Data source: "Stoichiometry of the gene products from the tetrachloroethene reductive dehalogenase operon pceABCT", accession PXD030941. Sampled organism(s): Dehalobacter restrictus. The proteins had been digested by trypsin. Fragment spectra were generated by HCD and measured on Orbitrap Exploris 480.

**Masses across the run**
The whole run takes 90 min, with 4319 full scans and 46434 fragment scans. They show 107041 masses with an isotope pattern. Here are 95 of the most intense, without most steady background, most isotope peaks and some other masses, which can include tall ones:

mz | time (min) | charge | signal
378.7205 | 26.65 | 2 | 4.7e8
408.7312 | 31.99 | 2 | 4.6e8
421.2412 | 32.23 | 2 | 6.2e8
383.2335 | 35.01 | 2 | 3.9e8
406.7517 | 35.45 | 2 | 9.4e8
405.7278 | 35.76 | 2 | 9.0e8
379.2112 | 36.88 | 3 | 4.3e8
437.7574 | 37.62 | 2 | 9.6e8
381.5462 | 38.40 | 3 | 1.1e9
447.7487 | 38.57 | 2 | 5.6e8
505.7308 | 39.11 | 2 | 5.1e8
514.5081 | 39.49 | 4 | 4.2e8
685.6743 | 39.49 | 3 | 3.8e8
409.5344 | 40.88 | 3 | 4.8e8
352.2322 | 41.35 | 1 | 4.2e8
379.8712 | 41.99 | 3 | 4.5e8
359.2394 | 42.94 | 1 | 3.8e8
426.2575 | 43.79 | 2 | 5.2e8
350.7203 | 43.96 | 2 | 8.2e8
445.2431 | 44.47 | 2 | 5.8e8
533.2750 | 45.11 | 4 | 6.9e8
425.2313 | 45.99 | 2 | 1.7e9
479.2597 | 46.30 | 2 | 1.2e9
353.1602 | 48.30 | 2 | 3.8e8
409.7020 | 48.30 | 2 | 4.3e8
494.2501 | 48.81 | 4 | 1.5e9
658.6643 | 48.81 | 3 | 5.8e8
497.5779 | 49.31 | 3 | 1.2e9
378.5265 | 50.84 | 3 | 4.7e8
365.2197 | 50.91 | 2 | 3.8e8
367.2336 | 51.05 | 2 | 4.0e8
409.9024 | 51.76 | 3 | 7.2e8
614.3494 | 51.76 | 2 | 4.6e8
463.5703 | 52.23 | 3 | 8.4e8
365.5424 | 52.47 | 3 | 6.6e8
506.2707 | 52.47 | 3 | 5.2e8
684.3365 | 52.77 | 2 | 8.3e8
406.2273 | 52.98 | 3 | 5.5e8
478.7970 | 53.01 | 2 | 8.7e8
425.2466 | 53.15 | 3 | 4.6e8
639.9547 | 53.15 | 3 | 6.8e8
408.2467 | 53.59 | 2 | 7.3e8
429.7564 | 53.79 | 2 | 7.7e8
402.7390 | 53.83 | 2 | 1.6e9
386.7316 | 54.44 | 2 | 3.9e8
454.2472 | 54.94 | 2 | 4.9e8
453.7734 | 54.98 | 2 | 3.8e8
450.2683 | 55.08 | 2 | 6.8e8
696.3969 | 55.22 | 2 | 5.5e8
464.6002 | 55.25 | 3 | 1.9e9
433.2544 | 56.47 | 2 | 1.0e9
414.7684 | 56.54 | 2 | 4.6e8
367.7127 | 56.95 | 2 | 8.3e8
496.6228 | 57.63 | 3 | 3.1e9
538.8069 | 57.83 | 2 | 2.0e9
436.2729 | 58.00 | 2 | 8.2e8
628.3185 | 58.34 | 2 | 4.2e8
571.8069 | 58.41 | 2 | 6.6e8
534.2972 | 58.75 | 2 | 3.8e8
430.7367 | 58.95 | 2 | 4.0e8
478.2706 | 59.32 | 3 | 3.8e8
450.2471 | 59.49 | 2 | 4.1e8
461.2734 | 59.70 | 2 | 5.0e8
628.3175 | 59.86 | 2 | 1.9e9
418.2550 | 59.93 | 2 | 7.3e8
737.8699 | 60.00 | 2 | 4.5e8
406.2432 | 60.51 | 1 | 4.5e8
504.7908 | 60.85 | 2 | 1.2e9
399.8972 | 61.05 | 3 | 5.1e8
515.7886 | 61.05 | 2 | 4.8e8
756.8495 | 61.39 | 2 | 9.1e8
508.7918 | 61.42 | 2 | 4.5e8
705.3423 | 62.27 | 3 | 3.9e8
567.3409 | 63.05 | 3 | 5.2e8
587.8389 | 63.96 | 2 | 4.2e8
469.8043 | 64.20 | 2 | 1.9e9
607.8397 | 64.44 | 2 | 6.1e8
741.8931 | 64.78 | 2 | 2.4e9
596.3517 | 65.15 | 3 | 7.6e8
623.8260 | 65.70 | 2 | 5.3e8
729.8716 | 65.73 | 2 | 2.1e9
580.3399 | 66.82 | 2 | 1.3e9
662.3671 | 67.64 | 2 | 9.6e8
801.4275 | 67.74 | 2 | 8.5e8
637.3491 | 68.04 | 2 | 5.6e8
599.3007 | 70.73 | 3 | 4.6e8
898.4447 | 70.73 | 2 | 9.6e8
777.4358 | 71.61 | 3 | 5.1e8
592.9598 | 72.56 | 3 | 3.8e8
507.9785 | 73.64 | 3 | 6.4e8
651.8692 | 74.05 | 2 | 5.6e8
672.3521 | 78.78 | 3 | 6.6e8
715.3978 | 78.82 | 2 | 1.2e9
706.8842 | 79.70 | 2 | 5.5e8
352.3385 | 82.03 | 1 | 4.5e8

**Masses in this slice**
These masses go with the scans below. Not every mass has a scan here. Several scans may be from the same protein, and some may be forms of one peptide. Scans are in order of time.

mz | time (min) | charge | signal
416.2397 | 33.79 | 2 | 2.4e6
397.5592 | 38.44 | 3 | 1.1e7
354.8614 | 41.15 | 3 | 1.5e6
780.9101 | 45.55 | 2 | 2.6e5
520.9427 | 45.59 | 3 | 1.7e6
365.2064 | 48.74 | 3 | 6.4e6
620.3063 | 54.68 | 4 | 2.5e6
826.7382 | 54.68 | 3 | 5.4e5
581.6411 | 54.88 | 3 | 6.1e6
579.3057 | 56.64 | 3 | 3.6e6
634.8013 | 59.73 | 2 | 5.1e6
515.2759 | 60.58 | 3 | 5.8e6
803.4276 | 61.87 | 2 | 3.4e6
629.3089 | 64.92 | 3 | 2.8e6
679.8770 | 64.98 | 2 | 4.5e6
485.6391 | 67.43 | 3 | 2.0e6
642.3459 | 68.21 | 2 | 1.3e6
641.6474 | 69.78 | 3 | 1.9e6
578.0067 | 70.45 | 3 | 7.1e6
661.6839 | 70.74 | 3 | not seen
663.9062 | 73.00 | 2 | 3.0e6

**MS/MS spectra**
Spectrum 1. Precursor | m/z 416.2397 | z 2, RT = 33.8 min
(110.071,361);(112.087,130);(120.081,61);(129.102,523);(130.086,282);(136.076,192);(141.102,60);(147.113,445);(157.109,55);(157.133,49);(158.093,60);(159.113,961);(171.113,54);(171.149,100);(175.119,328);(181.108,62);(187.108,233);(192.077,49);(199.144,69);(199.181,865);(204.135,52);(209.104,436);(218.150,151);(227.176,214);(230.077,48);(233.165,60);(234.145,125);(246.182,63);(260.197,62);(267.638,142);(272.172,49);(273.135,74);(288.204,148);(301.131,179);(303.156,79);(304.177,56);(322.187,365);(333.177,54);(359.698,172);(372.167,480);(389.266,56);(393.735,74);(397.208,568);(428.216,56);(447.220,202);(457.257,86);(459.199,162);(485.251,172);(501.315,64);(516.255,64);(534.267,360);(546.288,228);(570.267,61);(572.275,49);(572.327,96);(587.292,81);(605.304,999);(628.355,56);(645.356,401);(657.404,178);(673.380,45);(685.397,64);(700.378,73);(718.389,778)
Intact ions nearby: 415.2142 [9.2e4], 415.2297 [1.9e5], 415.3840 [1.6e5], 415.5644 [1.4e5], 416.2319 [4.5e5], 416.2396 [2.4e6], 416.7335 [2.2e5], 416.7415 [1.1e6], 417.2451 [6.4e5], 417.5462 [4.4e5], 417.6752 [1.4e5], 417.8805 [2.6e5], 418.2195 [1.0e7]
Annotated peaks:
605.30	y5
199.18	a2
718.39	y6
397.21	y3
129.10	y1-H2O
372.17	AHY internal
147.11	y1
209.10	AH internal
322.19	LAH internal
110.07	imm H
534.27	y4
130.09	y1-NH3
227.18	b2
136.08	imm Y
301.13	HY internal
359.70	y6++
485.25	LAHY internal
459.20	AHYS internal
267.64	y4++
234.15	y2
587.29	y5-H2O
303.16	y5++
273.14	HY-CO internal
700.38	y6-H2O
516.26	y4-H2O
181.11	AH-CO internal
Best candidate: ILAHYSK
Assignment confidence: almost certain, 99%
From: DNA polymerase I (polA, A0A857DJX1)

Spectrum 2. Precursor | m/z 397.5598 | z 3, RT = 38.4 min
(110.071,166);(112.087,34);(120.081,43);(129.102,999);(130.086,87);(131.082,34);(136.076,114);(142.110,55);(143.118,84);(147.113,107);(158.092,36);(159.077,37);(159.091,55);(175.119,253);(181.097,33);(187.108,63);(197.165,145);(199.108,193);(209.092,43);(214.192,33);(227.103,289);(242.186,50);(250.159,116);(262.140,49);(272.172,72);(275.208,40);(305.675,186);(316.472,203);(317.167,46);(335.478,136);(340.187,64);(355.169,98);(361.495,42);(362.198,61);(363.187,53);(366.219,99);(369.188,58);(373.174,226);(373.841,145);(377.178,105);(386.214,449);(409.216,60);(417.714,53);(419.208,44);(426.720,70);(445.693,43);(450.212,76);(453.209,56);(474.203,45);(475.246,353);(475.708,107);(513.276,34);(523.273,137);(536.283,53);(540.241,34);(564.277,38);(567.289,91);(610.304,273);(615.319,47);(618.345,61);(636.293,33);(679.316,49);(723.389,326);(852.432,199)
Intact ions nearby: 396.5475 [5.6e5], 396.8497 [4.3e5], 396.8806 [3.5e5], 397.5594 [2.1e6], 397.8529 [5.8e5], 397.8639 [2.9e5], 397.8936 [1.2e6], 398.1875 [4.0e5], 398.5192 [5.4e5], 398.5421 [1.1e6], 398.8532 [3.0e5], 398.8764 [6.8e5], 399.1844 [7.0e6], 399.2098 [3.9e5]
Annotated peaks:
386.21	y3
475.25	y8++
723.39	y6
610.30	y5
175.12	y1
852.43	y7
110.07	imm H
523.27	y4
426.72	y7++
340.19	IPE internal
362.20	y6++
369.19	y3-NH3
417.71	y7-H2O++
242.19	b2
262.14	y4++
317.17	y8+++
564.28	PELSH internal
158.09	y1-NH3
112.09	imm R-NH3
214.19	a2
Best candidate: KIPELSHPNR
Assignment confidence: almost certain, 99%
From: DNA polymerase I (polA, A0A857DJX1)

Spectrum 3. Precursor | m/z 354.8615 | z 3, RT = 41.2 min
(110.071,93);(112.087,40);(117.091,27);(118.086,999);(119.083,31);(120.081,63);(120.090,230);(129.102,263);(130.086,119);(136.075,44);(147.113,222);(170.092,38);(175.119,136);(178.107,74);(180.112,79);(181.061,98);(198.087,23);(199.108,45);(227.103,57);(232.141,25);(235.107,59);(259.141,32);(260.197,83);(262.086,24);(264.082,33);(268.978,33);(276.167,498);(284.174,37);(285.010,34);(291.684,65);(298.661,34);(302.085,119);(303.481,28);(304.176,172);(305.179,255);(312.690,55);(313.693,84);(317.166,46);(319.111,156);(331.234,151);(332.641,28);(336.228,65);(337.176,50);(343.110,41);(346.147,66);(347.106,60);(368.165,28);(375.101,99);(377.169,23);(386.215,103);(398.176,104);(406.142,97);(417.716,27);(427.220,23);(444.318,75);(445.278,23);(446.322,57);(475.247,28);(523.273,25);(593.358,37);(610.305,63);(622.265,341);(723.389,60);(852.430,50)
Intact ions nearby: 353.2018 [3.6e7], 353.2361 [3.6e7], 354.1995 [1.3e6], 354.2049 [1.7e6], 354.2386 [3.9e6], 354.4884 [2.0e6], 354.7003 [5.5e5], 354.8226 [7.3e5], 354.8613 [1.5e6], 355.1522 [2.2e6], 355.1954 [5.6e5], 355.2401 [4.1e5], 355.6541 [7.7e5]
Relative to scan 2, this peptide measures about 128.09 Da lighter. The peaks in common include that scan's y1, y3, y4, y5, y6, y7, y8++ and y8+++.
Annotated peaks:
175.12	y1
386.22	y3
110.07	imm H
610.31	y5
723.39	y6
852.43	y7
317.17	y8+++
112.09	imm R-NH3
475.25	y8++
417.72	y7-H2O++
523.27	y4
Best candidate: IPELSHPNR
Assignment confidence: highly likely, 90%
From: DNA polymerase I (polA, A0A857DJX1)

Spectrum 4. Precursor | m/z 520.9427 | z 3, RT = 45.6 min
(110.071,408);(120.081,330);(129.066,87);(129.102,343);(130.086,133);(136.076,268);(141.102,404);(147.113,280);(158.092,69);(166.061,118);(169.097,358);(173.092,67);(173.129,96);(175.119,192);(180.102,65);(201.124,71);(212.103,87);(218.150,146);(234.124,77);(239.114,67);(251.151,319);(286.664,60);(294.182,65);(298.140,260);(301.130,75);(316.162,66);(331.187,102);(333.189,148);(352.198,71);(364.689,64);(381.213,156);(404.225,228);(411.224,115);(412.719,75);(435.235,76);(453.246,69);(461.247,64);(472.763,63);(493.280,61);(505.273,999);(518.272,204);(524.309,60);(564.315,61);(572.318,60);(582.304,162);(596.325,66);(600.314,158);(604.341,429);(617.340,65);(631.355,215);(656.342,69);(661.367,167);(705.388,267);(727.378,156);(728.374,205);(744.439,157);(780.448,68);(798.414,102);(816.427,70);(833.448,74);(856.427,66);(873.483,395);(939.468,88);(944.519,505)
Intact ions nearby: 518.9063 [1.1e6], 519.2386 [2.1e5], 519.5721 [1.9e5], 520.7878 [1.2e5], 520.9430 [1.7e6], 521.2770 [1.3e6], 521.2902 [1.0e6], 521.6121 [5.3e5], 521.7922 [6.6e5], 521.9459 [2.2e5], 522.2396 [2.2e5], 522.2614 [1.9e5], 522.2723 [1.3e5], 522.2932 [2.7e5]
Annotated peaks:
505.27	y5
604.34	y6
110.07	imm H
120.08	imm F
251.15	b2
705.39	y7
404.23	y4
728.37	b6
175.12	y1
582.30	b5-H2O
600.31	b5
333.19	y3
173.13	TV-CO internal
939.47	b8-H2O
435.24	b4-H2O
833.45	y8
201.12	TV internal
352.20	b3
816.43	y8-NH3
656.34	b12-H2O++
453.25	b4
158.09	y1-NH3
239.11	HT internal
173.09	TA internal
316.16	y3-NH3
856.43	b7
364.69	b6++
572.32	a5
Best candidate: IHTTFQQTVTATGR
Assignment confidence: almost certain, 99%
From: DNA polymerase I (polA, A0A857DJX1)

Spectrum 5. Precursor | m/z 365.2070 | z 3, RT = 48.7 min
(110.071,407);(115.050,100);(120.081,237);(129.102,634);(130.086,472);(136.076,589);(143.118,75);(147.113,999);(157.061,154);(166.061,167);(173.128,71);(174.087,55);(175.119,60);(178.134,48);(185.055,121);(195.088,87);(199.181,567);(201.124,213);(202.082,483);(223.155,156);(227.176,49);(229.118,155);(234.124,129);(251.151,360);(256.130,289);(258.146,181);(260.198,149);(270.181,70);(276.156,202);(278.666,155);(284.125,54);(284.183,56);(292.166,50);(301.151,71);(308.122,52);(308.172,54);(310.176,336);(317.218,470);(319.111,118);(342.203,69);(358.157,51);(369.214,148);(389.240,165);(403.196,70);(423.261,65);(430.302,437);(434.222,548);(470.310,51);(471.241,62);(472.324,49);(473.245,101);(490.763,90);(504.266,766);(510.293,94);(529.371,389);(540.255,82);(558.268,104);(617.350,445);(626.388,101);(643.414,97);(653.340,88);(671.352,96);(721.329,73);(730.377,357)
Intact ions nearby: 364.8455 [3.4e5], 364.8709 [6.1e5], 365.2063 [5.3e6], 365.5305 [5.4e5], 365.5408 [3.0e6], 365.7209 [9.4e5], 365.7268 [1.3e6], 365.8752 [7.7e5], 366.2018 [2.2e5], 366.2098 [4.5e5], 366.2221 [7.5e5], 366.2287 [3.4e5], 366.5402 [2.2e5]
Annotated peaks:
147.11	y1
129.10	y1-H2O
136.08	imm Y
199.18	a2
434.22	y7++
130.09	y1-NH3
110.07	imm H
730.38	y6
310.18	y2
671.35	b6
510.29	y4
490.76	y8++
653.34	b6-H2O
423.26	y3
308.17	LHG internal
308.12	GYS internal
292.17	y2-H2O
227.18	b2
Best candidate: ILHGYSLYK
Assignment confidence: almost certain, 98%
From: DNA polymerase I (polA, A0A857DJX1)

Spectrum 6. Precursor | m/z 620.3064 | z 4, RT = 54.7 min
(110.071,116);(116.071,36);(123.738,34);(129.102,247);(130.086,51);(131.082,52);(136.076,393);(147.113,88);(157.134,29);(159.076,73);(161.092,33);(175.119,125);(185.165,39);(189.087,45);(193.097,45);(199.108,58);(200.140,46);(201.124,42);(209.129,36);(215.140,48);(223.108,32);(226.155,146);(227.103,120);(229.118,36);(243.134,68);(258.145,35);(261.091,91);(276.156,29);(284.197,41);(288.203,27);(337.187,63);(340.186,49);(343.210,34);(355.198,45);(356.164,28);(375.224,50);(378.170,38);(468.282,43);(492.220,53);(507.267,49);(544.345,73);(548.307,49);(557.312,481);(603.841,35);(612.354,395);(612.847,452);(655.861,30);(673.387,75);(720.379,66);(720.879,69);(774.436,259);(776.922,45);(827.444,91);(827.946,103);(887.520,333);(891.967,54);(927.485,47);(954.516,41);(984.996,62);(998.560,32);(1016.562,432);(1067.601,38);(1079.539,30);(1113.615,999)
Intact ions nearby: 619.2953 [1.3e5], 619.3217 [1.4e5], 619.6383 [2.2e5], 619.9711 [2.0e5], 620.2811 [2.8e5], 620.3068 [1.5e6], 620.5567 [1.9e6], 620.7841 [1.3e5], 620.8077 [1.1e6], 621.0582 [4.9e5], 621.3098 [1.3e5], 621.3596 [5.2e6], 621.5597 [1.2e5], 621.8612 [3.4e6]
Annotated peaks:
136.08	imm Y
129.10	y1-H2O
110.07	imm H
827.95	y14++ isotope
827.44	y14++
147.11	y1
159.08	b2
720.88	y12++ isotope
720.38	y12++
985.00	y17++
891.97	y15++
131.08	a2
130.09	y1-NH3
375.22	y3
927.49	y16++
776.92	y13++
258.15	y2-H2O
655.86	y11++
276.16	y2
Best candidate: TGYSTDAETLEELRTEHAVVEK
Assignment confidence: almost certain, 99%
From: DNA polymerase I (polA, A0A857DJX1)

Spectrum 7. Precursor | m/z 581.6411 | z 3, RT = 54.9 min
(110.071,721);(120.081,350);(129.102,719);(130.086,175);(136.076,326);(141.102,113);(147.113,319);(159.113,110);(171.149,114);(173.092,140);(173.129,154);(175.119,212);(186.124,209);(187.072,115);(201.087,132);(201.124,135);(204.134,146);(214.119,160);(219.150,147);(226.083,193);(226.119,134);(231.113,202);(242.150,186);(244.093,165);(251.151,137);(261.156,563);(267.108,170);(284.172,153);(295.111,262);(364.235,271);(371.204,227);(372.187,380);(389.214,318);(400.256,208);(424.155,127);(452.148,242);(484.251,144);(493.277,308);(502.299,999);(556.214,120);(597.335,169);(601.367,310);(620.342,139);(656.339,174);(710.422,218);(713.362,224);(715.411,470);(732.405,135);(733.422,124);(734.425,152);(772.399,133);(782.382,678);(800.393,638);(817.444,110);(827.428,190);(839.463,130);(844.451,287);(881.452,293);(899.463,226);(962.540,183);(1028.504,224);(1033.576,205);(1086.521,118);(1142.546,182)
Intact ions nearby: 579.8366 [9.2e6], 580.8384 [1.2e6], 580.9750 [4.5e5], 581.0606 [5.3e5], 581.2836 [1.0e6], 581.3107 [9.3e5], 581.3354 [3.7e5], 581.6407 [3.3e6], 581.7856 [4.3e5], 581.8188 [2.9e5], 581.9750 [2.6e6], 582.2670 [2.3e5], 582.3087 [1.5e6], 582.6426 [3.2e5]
Annotated peaks:
502.30	y4
110.07	imm H
129.10	y1-H2O
782.38	b7-H2O
800.39	b7
261.16	y2
715.41	y6
372.19	y3-NH3
136.08	imm Y
147.11	y1
389.21	y3
601.37	y5
493.28	b4
881.45	b8-H2O
844.45	y7
364.24	b3
371.20	y3-H2O
899.46	b8
713.36	b6
1028.50	b9
186.12	NV-CO internal
226.08	EN-H2O internal
827.43	y7-NH3
242.15	LQ internal
1142.55	b10
130.09	y1-NH3
656.34	b5
267.11	HE internal
244.09	EN internal
214.12	NV internal
251.15	LH internal
772.40	a7
Best candidate: LLHEYGSVENVLQNK
Assignment confidence: almost certain, 99%
From: DNA polymerase I (polA, A0A857DJX1)

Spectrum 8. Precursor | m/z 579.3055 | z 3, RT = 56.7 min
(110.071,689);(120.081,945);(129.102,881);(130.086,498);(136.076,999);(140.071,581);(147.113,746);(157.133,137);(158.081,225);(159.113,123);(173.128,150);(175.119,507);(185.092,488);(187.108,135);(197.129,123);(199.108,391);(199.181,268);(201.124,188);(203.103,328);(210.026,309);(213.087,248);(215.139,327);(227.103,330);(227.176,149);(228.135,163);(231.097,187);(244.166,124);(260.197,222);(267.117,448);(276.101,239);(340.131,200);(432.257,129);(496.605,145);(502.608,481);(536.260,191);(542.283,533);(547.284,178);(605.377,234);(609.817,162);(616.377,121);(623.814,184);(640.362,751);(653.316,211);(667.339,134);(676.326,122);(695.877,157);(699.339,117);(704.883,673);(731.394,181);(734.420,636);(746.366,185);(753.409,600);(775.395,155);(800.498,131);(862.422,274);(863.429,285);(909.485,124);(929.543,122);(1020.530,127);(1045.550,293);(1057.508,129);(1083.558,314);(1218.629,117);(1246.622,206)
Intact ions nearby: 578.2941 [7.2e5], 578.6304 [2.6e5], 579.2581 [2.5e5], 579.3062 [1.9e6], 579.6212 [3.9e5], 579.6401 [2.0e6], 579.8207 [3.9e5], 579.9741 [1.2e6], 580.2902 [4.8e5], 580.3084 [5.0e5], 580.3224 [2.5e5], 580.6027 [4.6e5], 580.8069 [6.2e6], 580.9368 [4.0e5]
Annotated peaks:
136.08	imm Y
120.08	imm F
129.10	y1-H2O
640.36	y10++
147.11	y1
704.88	y11++
753.41	y12++
130.09	y1-NH3
502.61	y12+++
203.10	a2
213.09	b2-H2O
260.20	y2
653.32	b6-H2O
231.10	b2
695.88	y11-H2O++
667.34	y5-NH3
909.49	y7
Best candidate: ETPETLRPQFNYLK
Assignment confidence: highly likely, 90%
From: DNA polymerase I (polA, A0A857DJX1)

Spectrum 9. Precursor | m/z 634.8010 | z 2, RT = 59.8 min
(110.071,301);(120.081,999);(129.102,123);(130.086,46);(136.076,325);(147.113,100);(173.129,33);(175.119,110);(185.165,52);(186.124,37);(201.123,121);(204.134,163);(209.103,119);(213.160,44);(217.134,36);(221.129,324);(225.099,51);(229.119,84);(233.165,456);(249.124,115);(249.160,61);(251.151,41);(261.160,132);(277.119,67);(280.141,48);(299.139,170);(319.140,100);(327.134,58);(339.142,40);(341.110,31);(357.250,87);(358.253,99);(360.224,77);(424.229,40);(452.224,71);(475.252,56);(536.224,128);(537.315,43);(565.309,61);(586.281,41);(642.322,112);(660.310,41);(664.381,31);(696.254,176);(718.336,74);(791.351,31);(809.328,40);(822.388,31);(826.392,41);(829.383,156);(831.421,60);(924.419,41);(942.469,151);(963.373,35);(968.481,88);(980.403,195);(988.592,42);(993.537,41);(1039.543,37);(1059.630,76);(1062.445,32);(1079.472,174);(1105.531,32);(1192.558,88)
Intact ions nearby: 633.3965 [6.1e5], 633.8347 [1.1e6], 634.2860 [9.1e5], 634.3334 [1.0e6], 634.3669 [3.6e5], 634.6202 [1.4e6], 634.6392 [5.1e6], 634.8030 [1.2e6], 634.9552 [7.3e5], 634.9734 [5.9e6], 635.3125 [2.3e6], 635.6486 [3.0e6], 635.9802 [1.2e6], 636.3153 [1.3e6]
Annotated peaks:
120.08	imm F
136.08	imm Y
299.14	a2
829.38	y6
942.47	y7
175.12	y1
327.13	b2
1105.53	y8
Best candidate: YYISQYFER
Assignment confidence: almost certain, 99%
From: DNA polymerase I (polA, A0A857DJX1)

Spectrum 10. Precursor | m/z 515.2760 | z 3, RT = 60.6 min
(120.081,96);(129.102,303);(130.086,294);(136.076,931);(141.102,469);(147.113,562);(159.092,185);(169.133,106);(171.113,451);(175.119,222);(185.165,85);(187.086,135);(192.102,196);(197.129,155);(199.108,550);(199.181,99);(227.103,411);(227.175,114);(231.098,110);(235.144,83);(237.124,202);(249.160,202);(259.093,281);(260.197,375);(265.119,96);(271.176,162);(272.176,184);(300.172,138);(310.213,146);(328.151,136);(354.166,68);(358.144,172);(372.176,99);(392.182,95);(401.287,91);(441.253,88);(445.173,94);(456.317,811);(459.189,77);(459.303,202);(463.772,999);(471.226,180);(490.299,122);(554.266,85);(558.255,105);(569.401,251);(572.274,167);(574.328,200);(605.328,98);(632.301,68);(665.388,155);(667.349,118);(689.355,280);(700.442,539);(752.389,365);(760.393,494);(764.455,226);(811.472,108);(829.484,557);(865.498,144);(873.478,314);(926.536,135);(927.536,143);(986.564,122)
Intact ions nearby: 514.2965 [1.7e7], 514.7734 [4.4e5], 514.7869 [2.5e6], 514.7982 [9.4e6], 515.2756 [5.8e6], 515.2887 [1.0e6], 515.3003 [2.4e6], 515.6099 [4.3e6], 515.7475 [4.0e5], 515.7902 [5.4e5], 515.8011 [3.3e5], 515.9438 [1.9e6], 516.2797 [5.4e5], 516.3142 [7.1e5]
Annotated peaks:
147.11	y1
760.39	y7
873.48	y8
129.10	y1-H2O
130.09	y1-NH3
689.36	y6
459.30	y4
574.33	y5
159.09	imm W
272.18	a2
300.17	b2
986.56	y9
558.26	b4
372.18	EEI internal
445.17	WEE internal
354.17	EEI-H2O internal
Best candidate: LWEEILADDGVRK
Assignment confidence: almost certain, 99%
From: DNA polymerase I (polA, A0A857DJX1)
Further peaks fit a co-eluting peptide: TPEMLPVLK (2+, m/z 514.30): b2 199.11, y2 260.20, b3 328.15, y4 456.32, b4 459.19, y5 569.40, b5 572.27, y6 700.44, y7 829.48, y8 926.54

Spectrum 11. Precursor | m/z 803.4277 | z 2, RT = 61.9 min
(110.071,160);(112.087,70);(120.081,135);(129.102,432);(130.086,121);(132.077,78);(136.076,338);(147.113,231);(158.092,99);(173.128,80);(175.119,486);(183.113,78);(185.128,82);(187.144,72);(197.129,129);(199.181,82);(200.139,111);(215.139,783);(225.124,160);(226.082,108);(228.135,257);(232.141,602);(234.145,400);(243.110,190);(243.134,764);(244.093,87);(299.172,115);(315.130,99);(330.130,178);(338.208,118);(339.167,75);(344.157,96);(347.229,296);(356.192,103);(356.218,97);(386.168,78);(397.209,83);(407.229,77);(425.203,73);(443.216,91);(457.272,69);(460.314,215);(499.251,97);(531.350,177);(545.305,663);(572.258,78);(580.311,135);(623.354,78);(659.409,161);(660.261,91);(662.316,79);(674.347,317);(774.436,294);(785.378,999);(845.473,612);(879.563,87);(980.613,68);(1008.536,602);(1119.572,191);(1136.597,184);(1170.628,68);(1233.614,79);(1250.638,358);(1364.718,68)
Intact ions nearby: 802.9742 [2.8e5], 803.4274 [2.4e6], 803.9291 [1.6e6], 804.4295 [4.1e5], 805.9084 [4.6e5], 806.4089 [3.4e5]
Annotated peaks:
215.14	a2
243.13	b2
845.47	y8
1008.54	y9
129.10	y1-H2O
234.15	y2
1250.64	y11
136.08	imm Y
347.23	y3
774.44	y7
228.14	LN internal
147.11	y1
460.31	y4
1119.57	y10-NH3
243.11	NQ internal
1136.60	y10
531.35	y5
659.41	y6
225.12	b2-H2O
580.31	b5-H2O
130.09	y1-NH3
338.21	b3-H2O
200.14	LN-CO internal
356.19	LNQ internal
315.13	ADQ internal
356.22	b3
244.09	DQ internal
185.13	AL internal
1233.61	y11-NH3
386.17	ADQA internal
Best candidate: ELLNQYADQALLSK
Assignment confidence: almost certain, 99%
From: DNA polymerase I (polA, A0A857DJX1)

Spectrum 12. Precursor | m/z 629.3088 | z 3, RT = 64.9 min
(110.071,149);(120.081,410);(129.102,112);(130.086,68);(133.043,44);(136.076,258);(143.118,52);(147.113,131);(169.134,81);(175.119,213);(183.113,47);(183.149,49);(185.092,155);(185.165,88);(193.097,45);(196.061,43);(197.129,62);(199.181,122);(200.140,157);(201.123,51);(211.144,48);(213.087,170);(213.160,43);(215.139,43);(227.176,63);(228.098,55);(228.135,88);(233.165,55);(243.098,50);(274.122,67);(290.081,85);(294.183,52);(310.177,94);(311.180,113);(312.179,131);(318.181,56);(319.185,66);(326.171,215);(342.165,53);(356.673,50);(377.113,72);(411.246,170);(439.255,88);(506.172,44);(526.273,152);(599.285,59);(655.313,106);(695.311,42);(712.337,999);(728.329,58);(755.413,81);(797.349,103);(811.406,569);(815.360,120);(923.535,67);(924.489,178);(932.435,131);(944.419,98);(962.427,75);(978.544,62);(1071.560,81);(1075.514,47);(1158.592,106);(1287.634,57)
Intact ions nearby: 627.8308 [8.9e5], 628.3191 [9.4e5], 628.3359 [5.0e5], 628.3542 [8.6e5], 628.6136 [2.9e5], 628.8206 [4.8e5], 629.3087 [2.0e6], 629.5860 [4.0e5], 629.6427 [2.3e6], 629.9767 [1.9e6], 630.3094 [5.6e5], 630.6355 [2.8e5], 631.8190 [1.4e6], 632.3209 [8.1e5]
Annotated peaks:
712.34	y6
811.41	y7
120.08	imm F
326.17	b3
175.12	y1
924.49	y8
411.25	y3
213.09	b2
185.09	a2
526.27	y4
110.07	imm H
312.18	y2
199.18	IL-CO internal
815.36	b7
1158.59	y10
655.31	y5
797.35	b7-H2O
944.42	b8-H2O
185.17	LV-CO internal
439.26	b4
290.08	C(cam)E internal
1071.56	y9
962.43	b8
377.11	C(cam)ES internal
274.12	LC(cam) internal
227.18	IL internal
599.29	b5
728.33	b6
1287.63	y11
356.67	y6++
183.15	PI-CO internal
211.14	PI internal
1075.51	b9
133.04	imm C(cam)
213.16	LV internal
695.31	y6-NH3
Best candidate: DPILC(cam)ESFLVGEDVHR
Assignment confidence: highly likely, 95%
From: DNA polymerase I (polA, A0A857DJX1)

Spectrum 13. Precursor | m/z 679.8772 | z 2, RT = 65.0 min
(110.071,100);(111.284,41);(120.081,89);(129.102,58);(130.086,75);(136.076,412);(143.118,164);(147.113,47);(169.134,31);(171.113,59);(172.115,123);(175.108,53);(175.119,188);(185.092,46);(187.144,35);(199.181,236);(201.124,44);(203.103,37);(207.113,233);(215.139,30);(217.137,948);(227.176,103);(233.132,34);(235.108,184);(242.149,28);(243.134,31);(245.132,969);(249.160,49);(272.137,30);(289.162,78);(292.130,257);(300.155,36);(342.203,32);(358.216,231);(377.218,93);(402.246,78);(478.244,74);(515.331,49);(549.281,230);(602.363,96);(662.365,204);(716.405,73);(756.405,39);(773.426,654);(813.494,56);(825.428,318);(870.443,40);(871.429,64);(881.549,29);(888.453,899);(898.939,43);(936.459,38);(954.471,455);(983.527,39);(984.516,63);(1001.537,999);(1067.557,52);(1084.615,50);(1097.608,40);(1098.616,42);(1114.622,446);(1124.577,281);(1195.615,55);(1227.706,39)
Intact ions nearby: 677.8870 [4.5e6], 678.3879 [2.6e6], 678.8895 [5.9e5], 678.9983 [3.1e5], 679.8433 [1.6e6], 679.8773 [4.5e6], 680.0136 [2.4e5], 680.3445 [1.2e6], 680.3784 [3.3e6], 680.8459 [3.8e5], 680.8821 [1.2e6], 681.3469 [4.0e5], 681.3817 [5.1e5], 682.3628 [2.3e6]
Annotated peaks:
1001.54	y9
245.13	b2
217.14	a2
888.45	y8
773.43	y7
1114.62	y10
199.18	LI-CO internal
358.22	b3
175.12	y1
227.18	LI internal
602.36	y5
289.16	y2
402.25	y3
716.41	y6
871.43	y8-NH3
984.52	y9-NH3
515.33	y4
201.12	SL internal
870.44	y8-H2O
1227.71	y11
983.53	y9-H2O
756.41	y7-NH3
342.20	ILD internal
272.14	y2-NH3
Best candidate: MLILDGNSLINR
Assignment confidence: almost certain, 99%
From: DNA polymerase I (polA, A0A857DJX1)
Further peaks fit a co-eluting peptide: YAGIEYIAAMTR (2+, m/z 679.84): b2 235.11, b3 292.13, y4 478.24, y5 549.28, y6 662.37, y7 825.43, y8 954.47, y9 1067.56, y10 1124.58, y11 1195.62

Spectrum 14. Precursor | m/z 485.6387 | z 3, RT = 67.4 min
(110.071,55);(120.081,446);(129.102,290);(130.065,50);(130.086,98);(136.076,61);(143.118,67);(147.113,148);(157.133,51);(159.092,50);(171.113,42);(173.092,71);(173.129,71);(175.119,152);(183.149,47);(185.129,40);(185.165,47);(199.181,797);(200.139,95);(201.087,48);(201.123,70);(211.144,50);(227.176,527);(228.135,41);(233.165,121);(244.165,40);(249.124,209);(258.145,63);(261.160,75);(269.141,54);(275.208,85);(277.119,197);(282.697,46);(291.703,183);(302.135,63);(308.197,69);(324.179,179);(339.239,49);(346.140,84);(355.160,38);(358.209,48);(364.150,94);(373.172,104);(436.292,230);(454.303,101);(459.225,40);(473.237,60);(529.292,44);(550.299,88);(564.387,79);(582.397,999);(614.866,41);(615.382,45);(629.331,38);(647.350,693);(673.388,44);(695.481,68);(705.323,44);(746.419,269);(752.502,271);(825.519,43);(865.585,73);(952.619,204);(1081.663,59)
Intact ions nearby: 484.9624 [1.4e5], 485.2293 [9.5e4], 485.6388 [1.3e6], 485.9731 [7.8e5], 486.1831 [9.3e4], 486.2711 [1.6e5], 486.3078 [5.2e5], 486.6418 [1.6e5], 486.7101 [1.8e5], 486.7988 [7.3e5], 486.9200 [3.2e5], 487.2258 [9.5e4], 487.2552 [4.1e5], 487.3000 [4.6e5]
Annotated peaks:
582.40	y5
199.18	a2
227.18	b2
120.08	imm F
129.10	y1-H2O
752.50	y7
436.29	PPLK internal
249.12	FE-CO internal
952.62	y9
277.12	FE internal
291.70	y5++
147.11	y1
233.17	LF-CO internal
130.09	y1-NH3
364.15	FES internal
275.21	y2
346.14	FES-H2O internal
261.16	LF internal
865.59	y8
173.13	SL-CO internal
201.12	SL internal
308.20	LPP internal
695.48	y6
143.12	LG-CO internal
258.15	SLG internal
1081.66	y10
211.14	LP internal
339.24	PLK internal
183.15	LP-CO internal
171.11	LG internal
614.87	y11++
Best candidate: ILFESLGLPPLKK
Assignment confidence: almost certain, 99%
From: DNA polymerase I (polA, A0A857DJX1)

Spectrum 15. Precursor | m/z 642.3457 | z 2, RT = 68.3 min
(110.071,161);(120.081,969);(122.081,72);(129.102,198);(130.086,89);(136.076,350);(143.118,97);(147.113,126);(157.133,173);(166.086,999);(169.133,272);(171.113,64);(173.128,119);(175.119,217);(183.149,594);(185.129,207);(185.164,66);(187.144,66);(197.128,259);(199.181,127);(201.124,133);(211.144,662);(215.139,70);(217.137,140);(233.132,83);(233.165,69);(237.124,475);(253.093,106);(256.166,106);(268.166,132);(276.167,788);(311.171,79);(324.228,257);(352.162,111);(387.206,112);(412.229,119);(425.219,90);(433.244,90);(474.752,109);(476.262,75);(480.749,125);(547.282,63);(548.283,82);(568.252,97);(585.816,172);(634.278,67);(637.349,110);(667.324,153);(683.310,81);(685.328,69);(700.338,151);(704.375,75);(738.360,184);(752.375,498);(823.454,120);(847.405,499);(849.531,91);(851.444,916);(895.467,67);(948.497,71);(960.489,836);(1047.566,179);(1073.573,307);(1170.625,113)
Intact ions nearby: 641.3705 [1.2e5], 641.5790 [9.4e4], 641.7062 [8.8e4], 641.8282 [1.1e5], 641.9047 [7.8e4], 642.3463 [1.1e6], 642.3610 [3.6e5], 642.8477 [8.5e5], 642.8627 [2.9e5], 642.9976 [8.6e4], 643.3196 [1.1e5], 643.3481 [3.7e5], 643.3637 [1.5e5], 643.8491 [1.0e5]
Annotated peaks:
166.09	y1
120.08	imm F
851.44	b8
752.38	b7
237.12	y2
185.13	b2
1047.57	b10
157.13	a2
110.07	imm H
268.17	PVA internal
823.45	a8
387.21	b4
352.16	HDV internal
637.35	b6
474.75	b9++
256.17	b3
433.24	y4
948.50	b9
Best candidate: LAAMIHDVPVAF
Assignment confidence: almost certain, 99%
From: DNA polymerase I (polA, A0A857DJX1)

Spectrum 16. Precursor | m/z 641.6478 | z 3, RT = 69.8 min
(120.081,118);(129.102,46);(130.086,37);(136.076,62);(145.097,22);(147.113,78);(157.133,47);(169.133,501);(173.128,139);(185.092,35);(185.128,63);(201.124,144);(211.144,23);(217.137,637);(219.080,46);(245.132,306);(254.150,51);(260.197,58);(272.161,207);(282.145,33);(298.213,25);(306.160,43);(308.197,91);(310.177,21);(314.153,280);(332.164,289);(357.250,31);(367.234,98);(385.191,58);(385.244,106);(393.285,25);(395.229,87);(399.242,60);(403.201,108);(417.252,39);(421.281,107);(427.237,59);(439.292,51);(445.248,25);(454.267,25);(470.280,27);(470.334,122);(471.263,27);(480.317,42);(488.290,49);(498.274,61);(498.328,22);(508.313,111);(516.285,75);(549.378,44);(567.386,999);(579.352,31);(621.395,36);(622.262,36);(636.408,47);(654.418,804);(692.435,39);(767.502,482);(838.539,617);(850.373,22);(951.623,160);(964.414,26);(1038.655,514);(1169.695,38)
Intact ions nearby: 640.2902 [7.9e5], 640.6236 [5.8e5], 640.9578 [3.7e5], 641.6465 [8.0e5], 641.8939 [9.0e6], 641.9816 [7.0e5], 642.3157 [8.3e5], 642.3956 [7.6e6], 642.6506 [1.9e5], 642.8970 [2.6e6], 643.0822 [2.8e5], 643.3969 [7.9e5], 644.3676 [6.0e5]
Annotated peaks:
120.08	imm F
306.16	y2
622.26	y5
964.41	y8
145.10	a2
850.37	y7
Best candidate: TAAEVFGVALNEVNSDMR
Assignment confidence: less likely, 35%
Competing matches: something unlisted - more likely than not, 65%
From: DNA polymerase I (polA, A0A857DJX1), if the peptide is right
Further peaks fit a co-eluting peptide: LMSLAISPPIIK (2+, m/z 641.89): y1 147.11, b2 245.13, y2 260.20, b3 332.16, b4 445.25, y4 470.33, b5 516.29, y5 567.39, y6 654.42, y7 767.50, y8 838.54, y9 951.62, y10 1038.66, y11 1169.70

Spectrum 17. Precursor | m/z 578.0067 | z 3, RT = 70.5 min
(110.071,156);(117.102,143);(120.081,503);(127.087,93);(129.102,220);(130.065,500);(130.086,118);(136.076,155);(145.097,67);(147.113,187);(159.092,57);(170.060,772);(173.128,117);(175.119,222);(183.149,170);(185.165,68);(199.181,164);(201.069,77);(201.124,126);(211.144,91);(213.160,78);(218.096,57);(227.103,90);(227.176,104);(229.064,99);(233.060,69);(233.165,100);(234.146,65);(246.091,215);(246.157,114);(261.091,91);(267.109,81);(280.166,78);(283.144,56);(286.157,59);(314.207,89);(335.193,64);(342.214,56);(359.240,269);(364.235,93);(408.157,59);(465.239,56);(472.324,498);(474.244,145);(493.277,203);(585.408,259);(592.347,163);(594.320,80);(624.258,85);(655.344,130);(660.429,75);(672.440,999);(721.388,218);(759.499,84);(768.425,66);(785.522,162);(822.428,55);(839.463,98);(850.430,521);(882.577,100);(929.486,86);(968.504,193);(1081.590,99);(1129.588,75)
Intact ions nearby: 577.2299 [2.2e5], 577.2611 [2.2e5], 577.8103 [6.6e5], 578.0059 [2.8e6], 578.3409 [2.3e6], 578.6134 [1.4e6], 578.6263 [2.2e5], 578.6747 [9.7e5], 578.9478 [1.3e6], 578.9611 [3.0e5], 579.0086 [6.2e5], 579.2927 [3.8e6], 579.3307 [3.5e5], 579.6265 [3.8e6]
Annotated peaks:
672.44	y6
850.43	b7
472.32	y4
359.24	y3
585.41	y5
175.12	y1
721.39	b6
493.28	b4
183.15	PL-CO internal
199.18	a2
592.35	b5
785.52	y7
110.07	imm H
474.24	b8++
201.12	LS internal
173.13	LS-CO internal
246.16	y2
227.18	b2
882.58	y8
364.24	b3
211.14	PL internal
227.10	EP internal
314.21	LSL internal
267.11	HE internal
1129.59	b10-H2O
465.24	b8-H2O++
342.21	y3-NH3
Best candidate: LLHEVEEPLSLILAR
Assignment confidence: almost certain, 99%
From: DNA polymerase I (polA, A0A857DJX1)
Further peaks fit a co-eluting peptide: MNMEFIEAIHELEK (3+, m/z 578.61): y1 147.11, b2 246.09, y5 655.34, y6 768.43, y7 839.46, y8 968.50, y9 1081.59

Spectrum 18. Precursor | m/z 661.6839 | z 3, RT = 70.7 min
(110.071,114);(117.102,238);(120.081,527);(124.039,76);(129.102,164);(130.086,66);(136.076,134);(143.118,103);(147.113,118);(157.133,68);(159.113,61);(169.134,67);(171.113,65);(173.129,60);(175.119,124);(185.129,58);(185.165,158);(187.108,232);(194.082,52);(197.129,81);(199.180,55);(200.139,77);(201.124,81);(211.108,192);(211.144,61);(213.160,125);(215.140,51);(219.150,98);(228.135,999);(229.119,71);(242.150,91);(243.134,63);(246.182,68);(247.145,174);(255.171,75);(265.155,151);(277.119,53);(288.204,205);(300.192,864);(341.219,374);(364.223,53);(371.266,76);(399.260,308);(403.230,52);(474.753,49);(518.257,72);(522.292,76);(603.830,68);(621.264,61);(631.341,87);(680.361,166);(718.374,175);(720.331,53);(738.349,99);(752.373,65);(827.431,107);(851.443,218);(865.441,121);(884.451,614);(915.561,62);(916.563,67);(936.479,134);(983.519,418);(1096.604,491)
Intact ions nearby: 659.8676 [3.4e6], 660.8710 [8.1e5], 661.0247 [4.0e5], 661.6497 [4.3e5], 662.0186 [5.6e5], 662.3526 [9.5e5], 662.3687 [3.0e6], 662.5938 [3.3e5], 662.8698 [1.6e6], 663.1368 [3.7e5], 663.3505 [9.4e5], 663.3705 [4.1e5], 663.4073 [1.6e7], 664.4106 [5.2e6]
Relative to scan 15, the neutral mass is about 699.35 Da heavier. Recurring here: scan 15's b2, b7, b8 and b9++. Moved by the same mass: scan 15's y1 to 865.44 (y7 here), y2 to 936.48 (y8 here).
Annotated peaks:
120.08	imm F
851.44	b8
288.20	y2
718.37	y6
936.48	y8
175.12	y1
865.44	y7
110.07	imm H
631.34	y5
518.26	y4
157.13	a2
752.37	b7
185.13	b2
403.23	y3
474.75	b9++
Best candidate: LAAMIHDVPVAFSLDDLR
Assignment confidence: almost certain, 99%
From: DNA polymerase I (polA, A0A857DJX1)
Further peaks fit a co-eluting peptide: VQLVGFGTFEVK (2+, m/z 662.37): y1 147.11, b2 228.14, y2 246.18, b3 341.22, y4 522.29, y6 680.36, y7 827.43, y8 884.45, y9 983.52, y10 1096.60

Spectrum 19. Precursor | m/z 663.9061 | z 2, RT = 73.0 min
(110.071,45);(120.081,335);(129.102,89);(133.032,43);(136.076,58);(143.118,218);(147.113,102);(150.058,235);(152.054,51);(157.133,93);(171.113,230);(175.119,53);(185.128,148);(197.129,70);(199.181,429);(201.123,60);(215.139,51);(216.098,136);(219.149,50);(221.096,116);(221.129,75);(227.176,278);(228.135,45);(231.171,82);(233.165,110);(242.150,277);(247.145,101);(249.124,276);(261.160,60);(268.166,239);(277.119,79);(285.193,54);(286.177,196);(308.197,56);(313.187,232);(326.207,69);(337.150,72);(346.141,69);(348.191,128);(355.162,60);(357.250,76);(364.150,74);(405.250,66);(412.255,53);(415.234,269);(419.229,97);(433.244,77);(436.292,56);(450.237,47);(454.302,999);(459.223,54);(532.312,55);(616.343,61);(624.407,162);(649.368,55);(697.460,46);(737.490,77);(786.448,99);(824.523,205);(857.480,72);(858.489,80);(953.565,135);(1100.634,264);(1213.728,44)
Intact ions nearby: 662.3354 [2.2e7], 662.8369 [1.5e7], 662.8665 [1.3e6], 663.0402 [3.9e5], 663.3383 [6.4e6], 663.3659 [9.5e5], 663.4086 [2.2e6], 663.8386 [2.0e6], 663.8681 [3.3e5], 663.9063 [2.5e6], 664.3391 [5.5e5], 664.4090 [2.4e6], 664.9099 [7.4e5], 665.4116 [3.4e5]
Relative to scan 14, the neutral mass is about 128.10 Da lighter. The peaks in common include scan 14's b2 and y1. Shifted by that mass: that scan's y5 to 454.30 (y4 here), y7 to 624.41 (y6 here), y8 to 737.49 (y7 here), y9 to 824.52 (y8 here), y10 to 953.57 (y9 here).
Annotated peaks:
454.30	y4
199.18	a2
120.08	imm F
227.18	b2
1100.63	y10
268.17	GLP internal
824.52	y8
624.41	y6
953.57	y9
147.11	y1
129.10	y1-H2O
737.49	y7
357.25	y3
364.15	FES internal
346.14	FES-H2O internal
308.20	LPP internal
436.29	y4-H2O
1213.73	y11
Best candidate: ILFESLGLPPLK
Assignment confidence: almost certain, 99%
From: DNA polymerase I (polA, A0A857DJX1)

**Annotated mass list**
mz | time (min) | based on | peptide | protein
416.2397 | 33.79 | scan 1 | ILAHYSK | polA
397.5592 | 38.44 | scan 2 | KIPELSHPNR | polA
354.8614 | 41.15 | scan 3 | IPELSHPNR | polA
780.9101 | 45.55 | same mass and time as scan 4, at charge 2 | IHTTFQQTVTATGR | polA
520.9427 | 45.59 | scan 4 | IHTTFQQTVTATGR | polA
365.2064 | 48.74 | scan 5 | ILHGYSLYK | polA
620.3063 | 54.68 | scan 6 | TGYSTDAETLEELRTEHAVVEK | polA
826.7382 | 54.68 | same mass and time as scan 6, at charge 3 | TGYSTDAETLEELRTEHAVVEK | polA
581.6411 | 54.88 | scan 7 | LLHEYGSVENVLQNK | polA
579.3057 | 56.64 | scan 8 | ETPETLRPQFNYLK | polA
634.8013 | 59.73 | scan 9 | YYISQYFER | polA
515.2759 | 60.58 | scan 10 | LWEEILADDGVRK | polA
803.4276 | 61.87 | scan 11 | ELLNQYADQALLSK | polA
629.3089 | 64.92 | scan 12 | DPILC(cam)ESFLVGEDVHR | polA
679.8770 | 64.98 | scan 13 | MLILDGNSLINR | polA
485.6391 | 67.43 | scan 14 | ILFESLGLPPLKK | polA
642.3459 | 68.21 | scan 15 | LAAMIHDVPVAF | polA
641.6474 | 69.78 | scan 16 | TAAEVFGVALNEVNSDMR (only a guess) | polA, if the peptide is right
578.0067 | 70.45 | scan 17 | LLHEVEEPLSLILAR | polA
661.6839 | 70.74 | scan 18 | LAAMIHDVPVAFSLDDLR | polA
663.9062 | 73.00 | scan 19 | ILFESLGLPPLK | polA

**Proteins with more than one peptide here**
- Scans 1, 2, 3, 4, 5, 6, 7, 8, 9, 10, 11, 12, 13, 14, 15, 17, 18 and 19: 18 peptides of DNA polymerase I (polA, A0A857DJX1). These scans cover residues 23-34, 97-110, 222-236, 246-259, 261-278, 290-298, 401-413, 497-511, 561-573, 576-597, 624-637, 683-705, 756-764 and 794-803 of its 905 residues. Scan 16 may belong here too.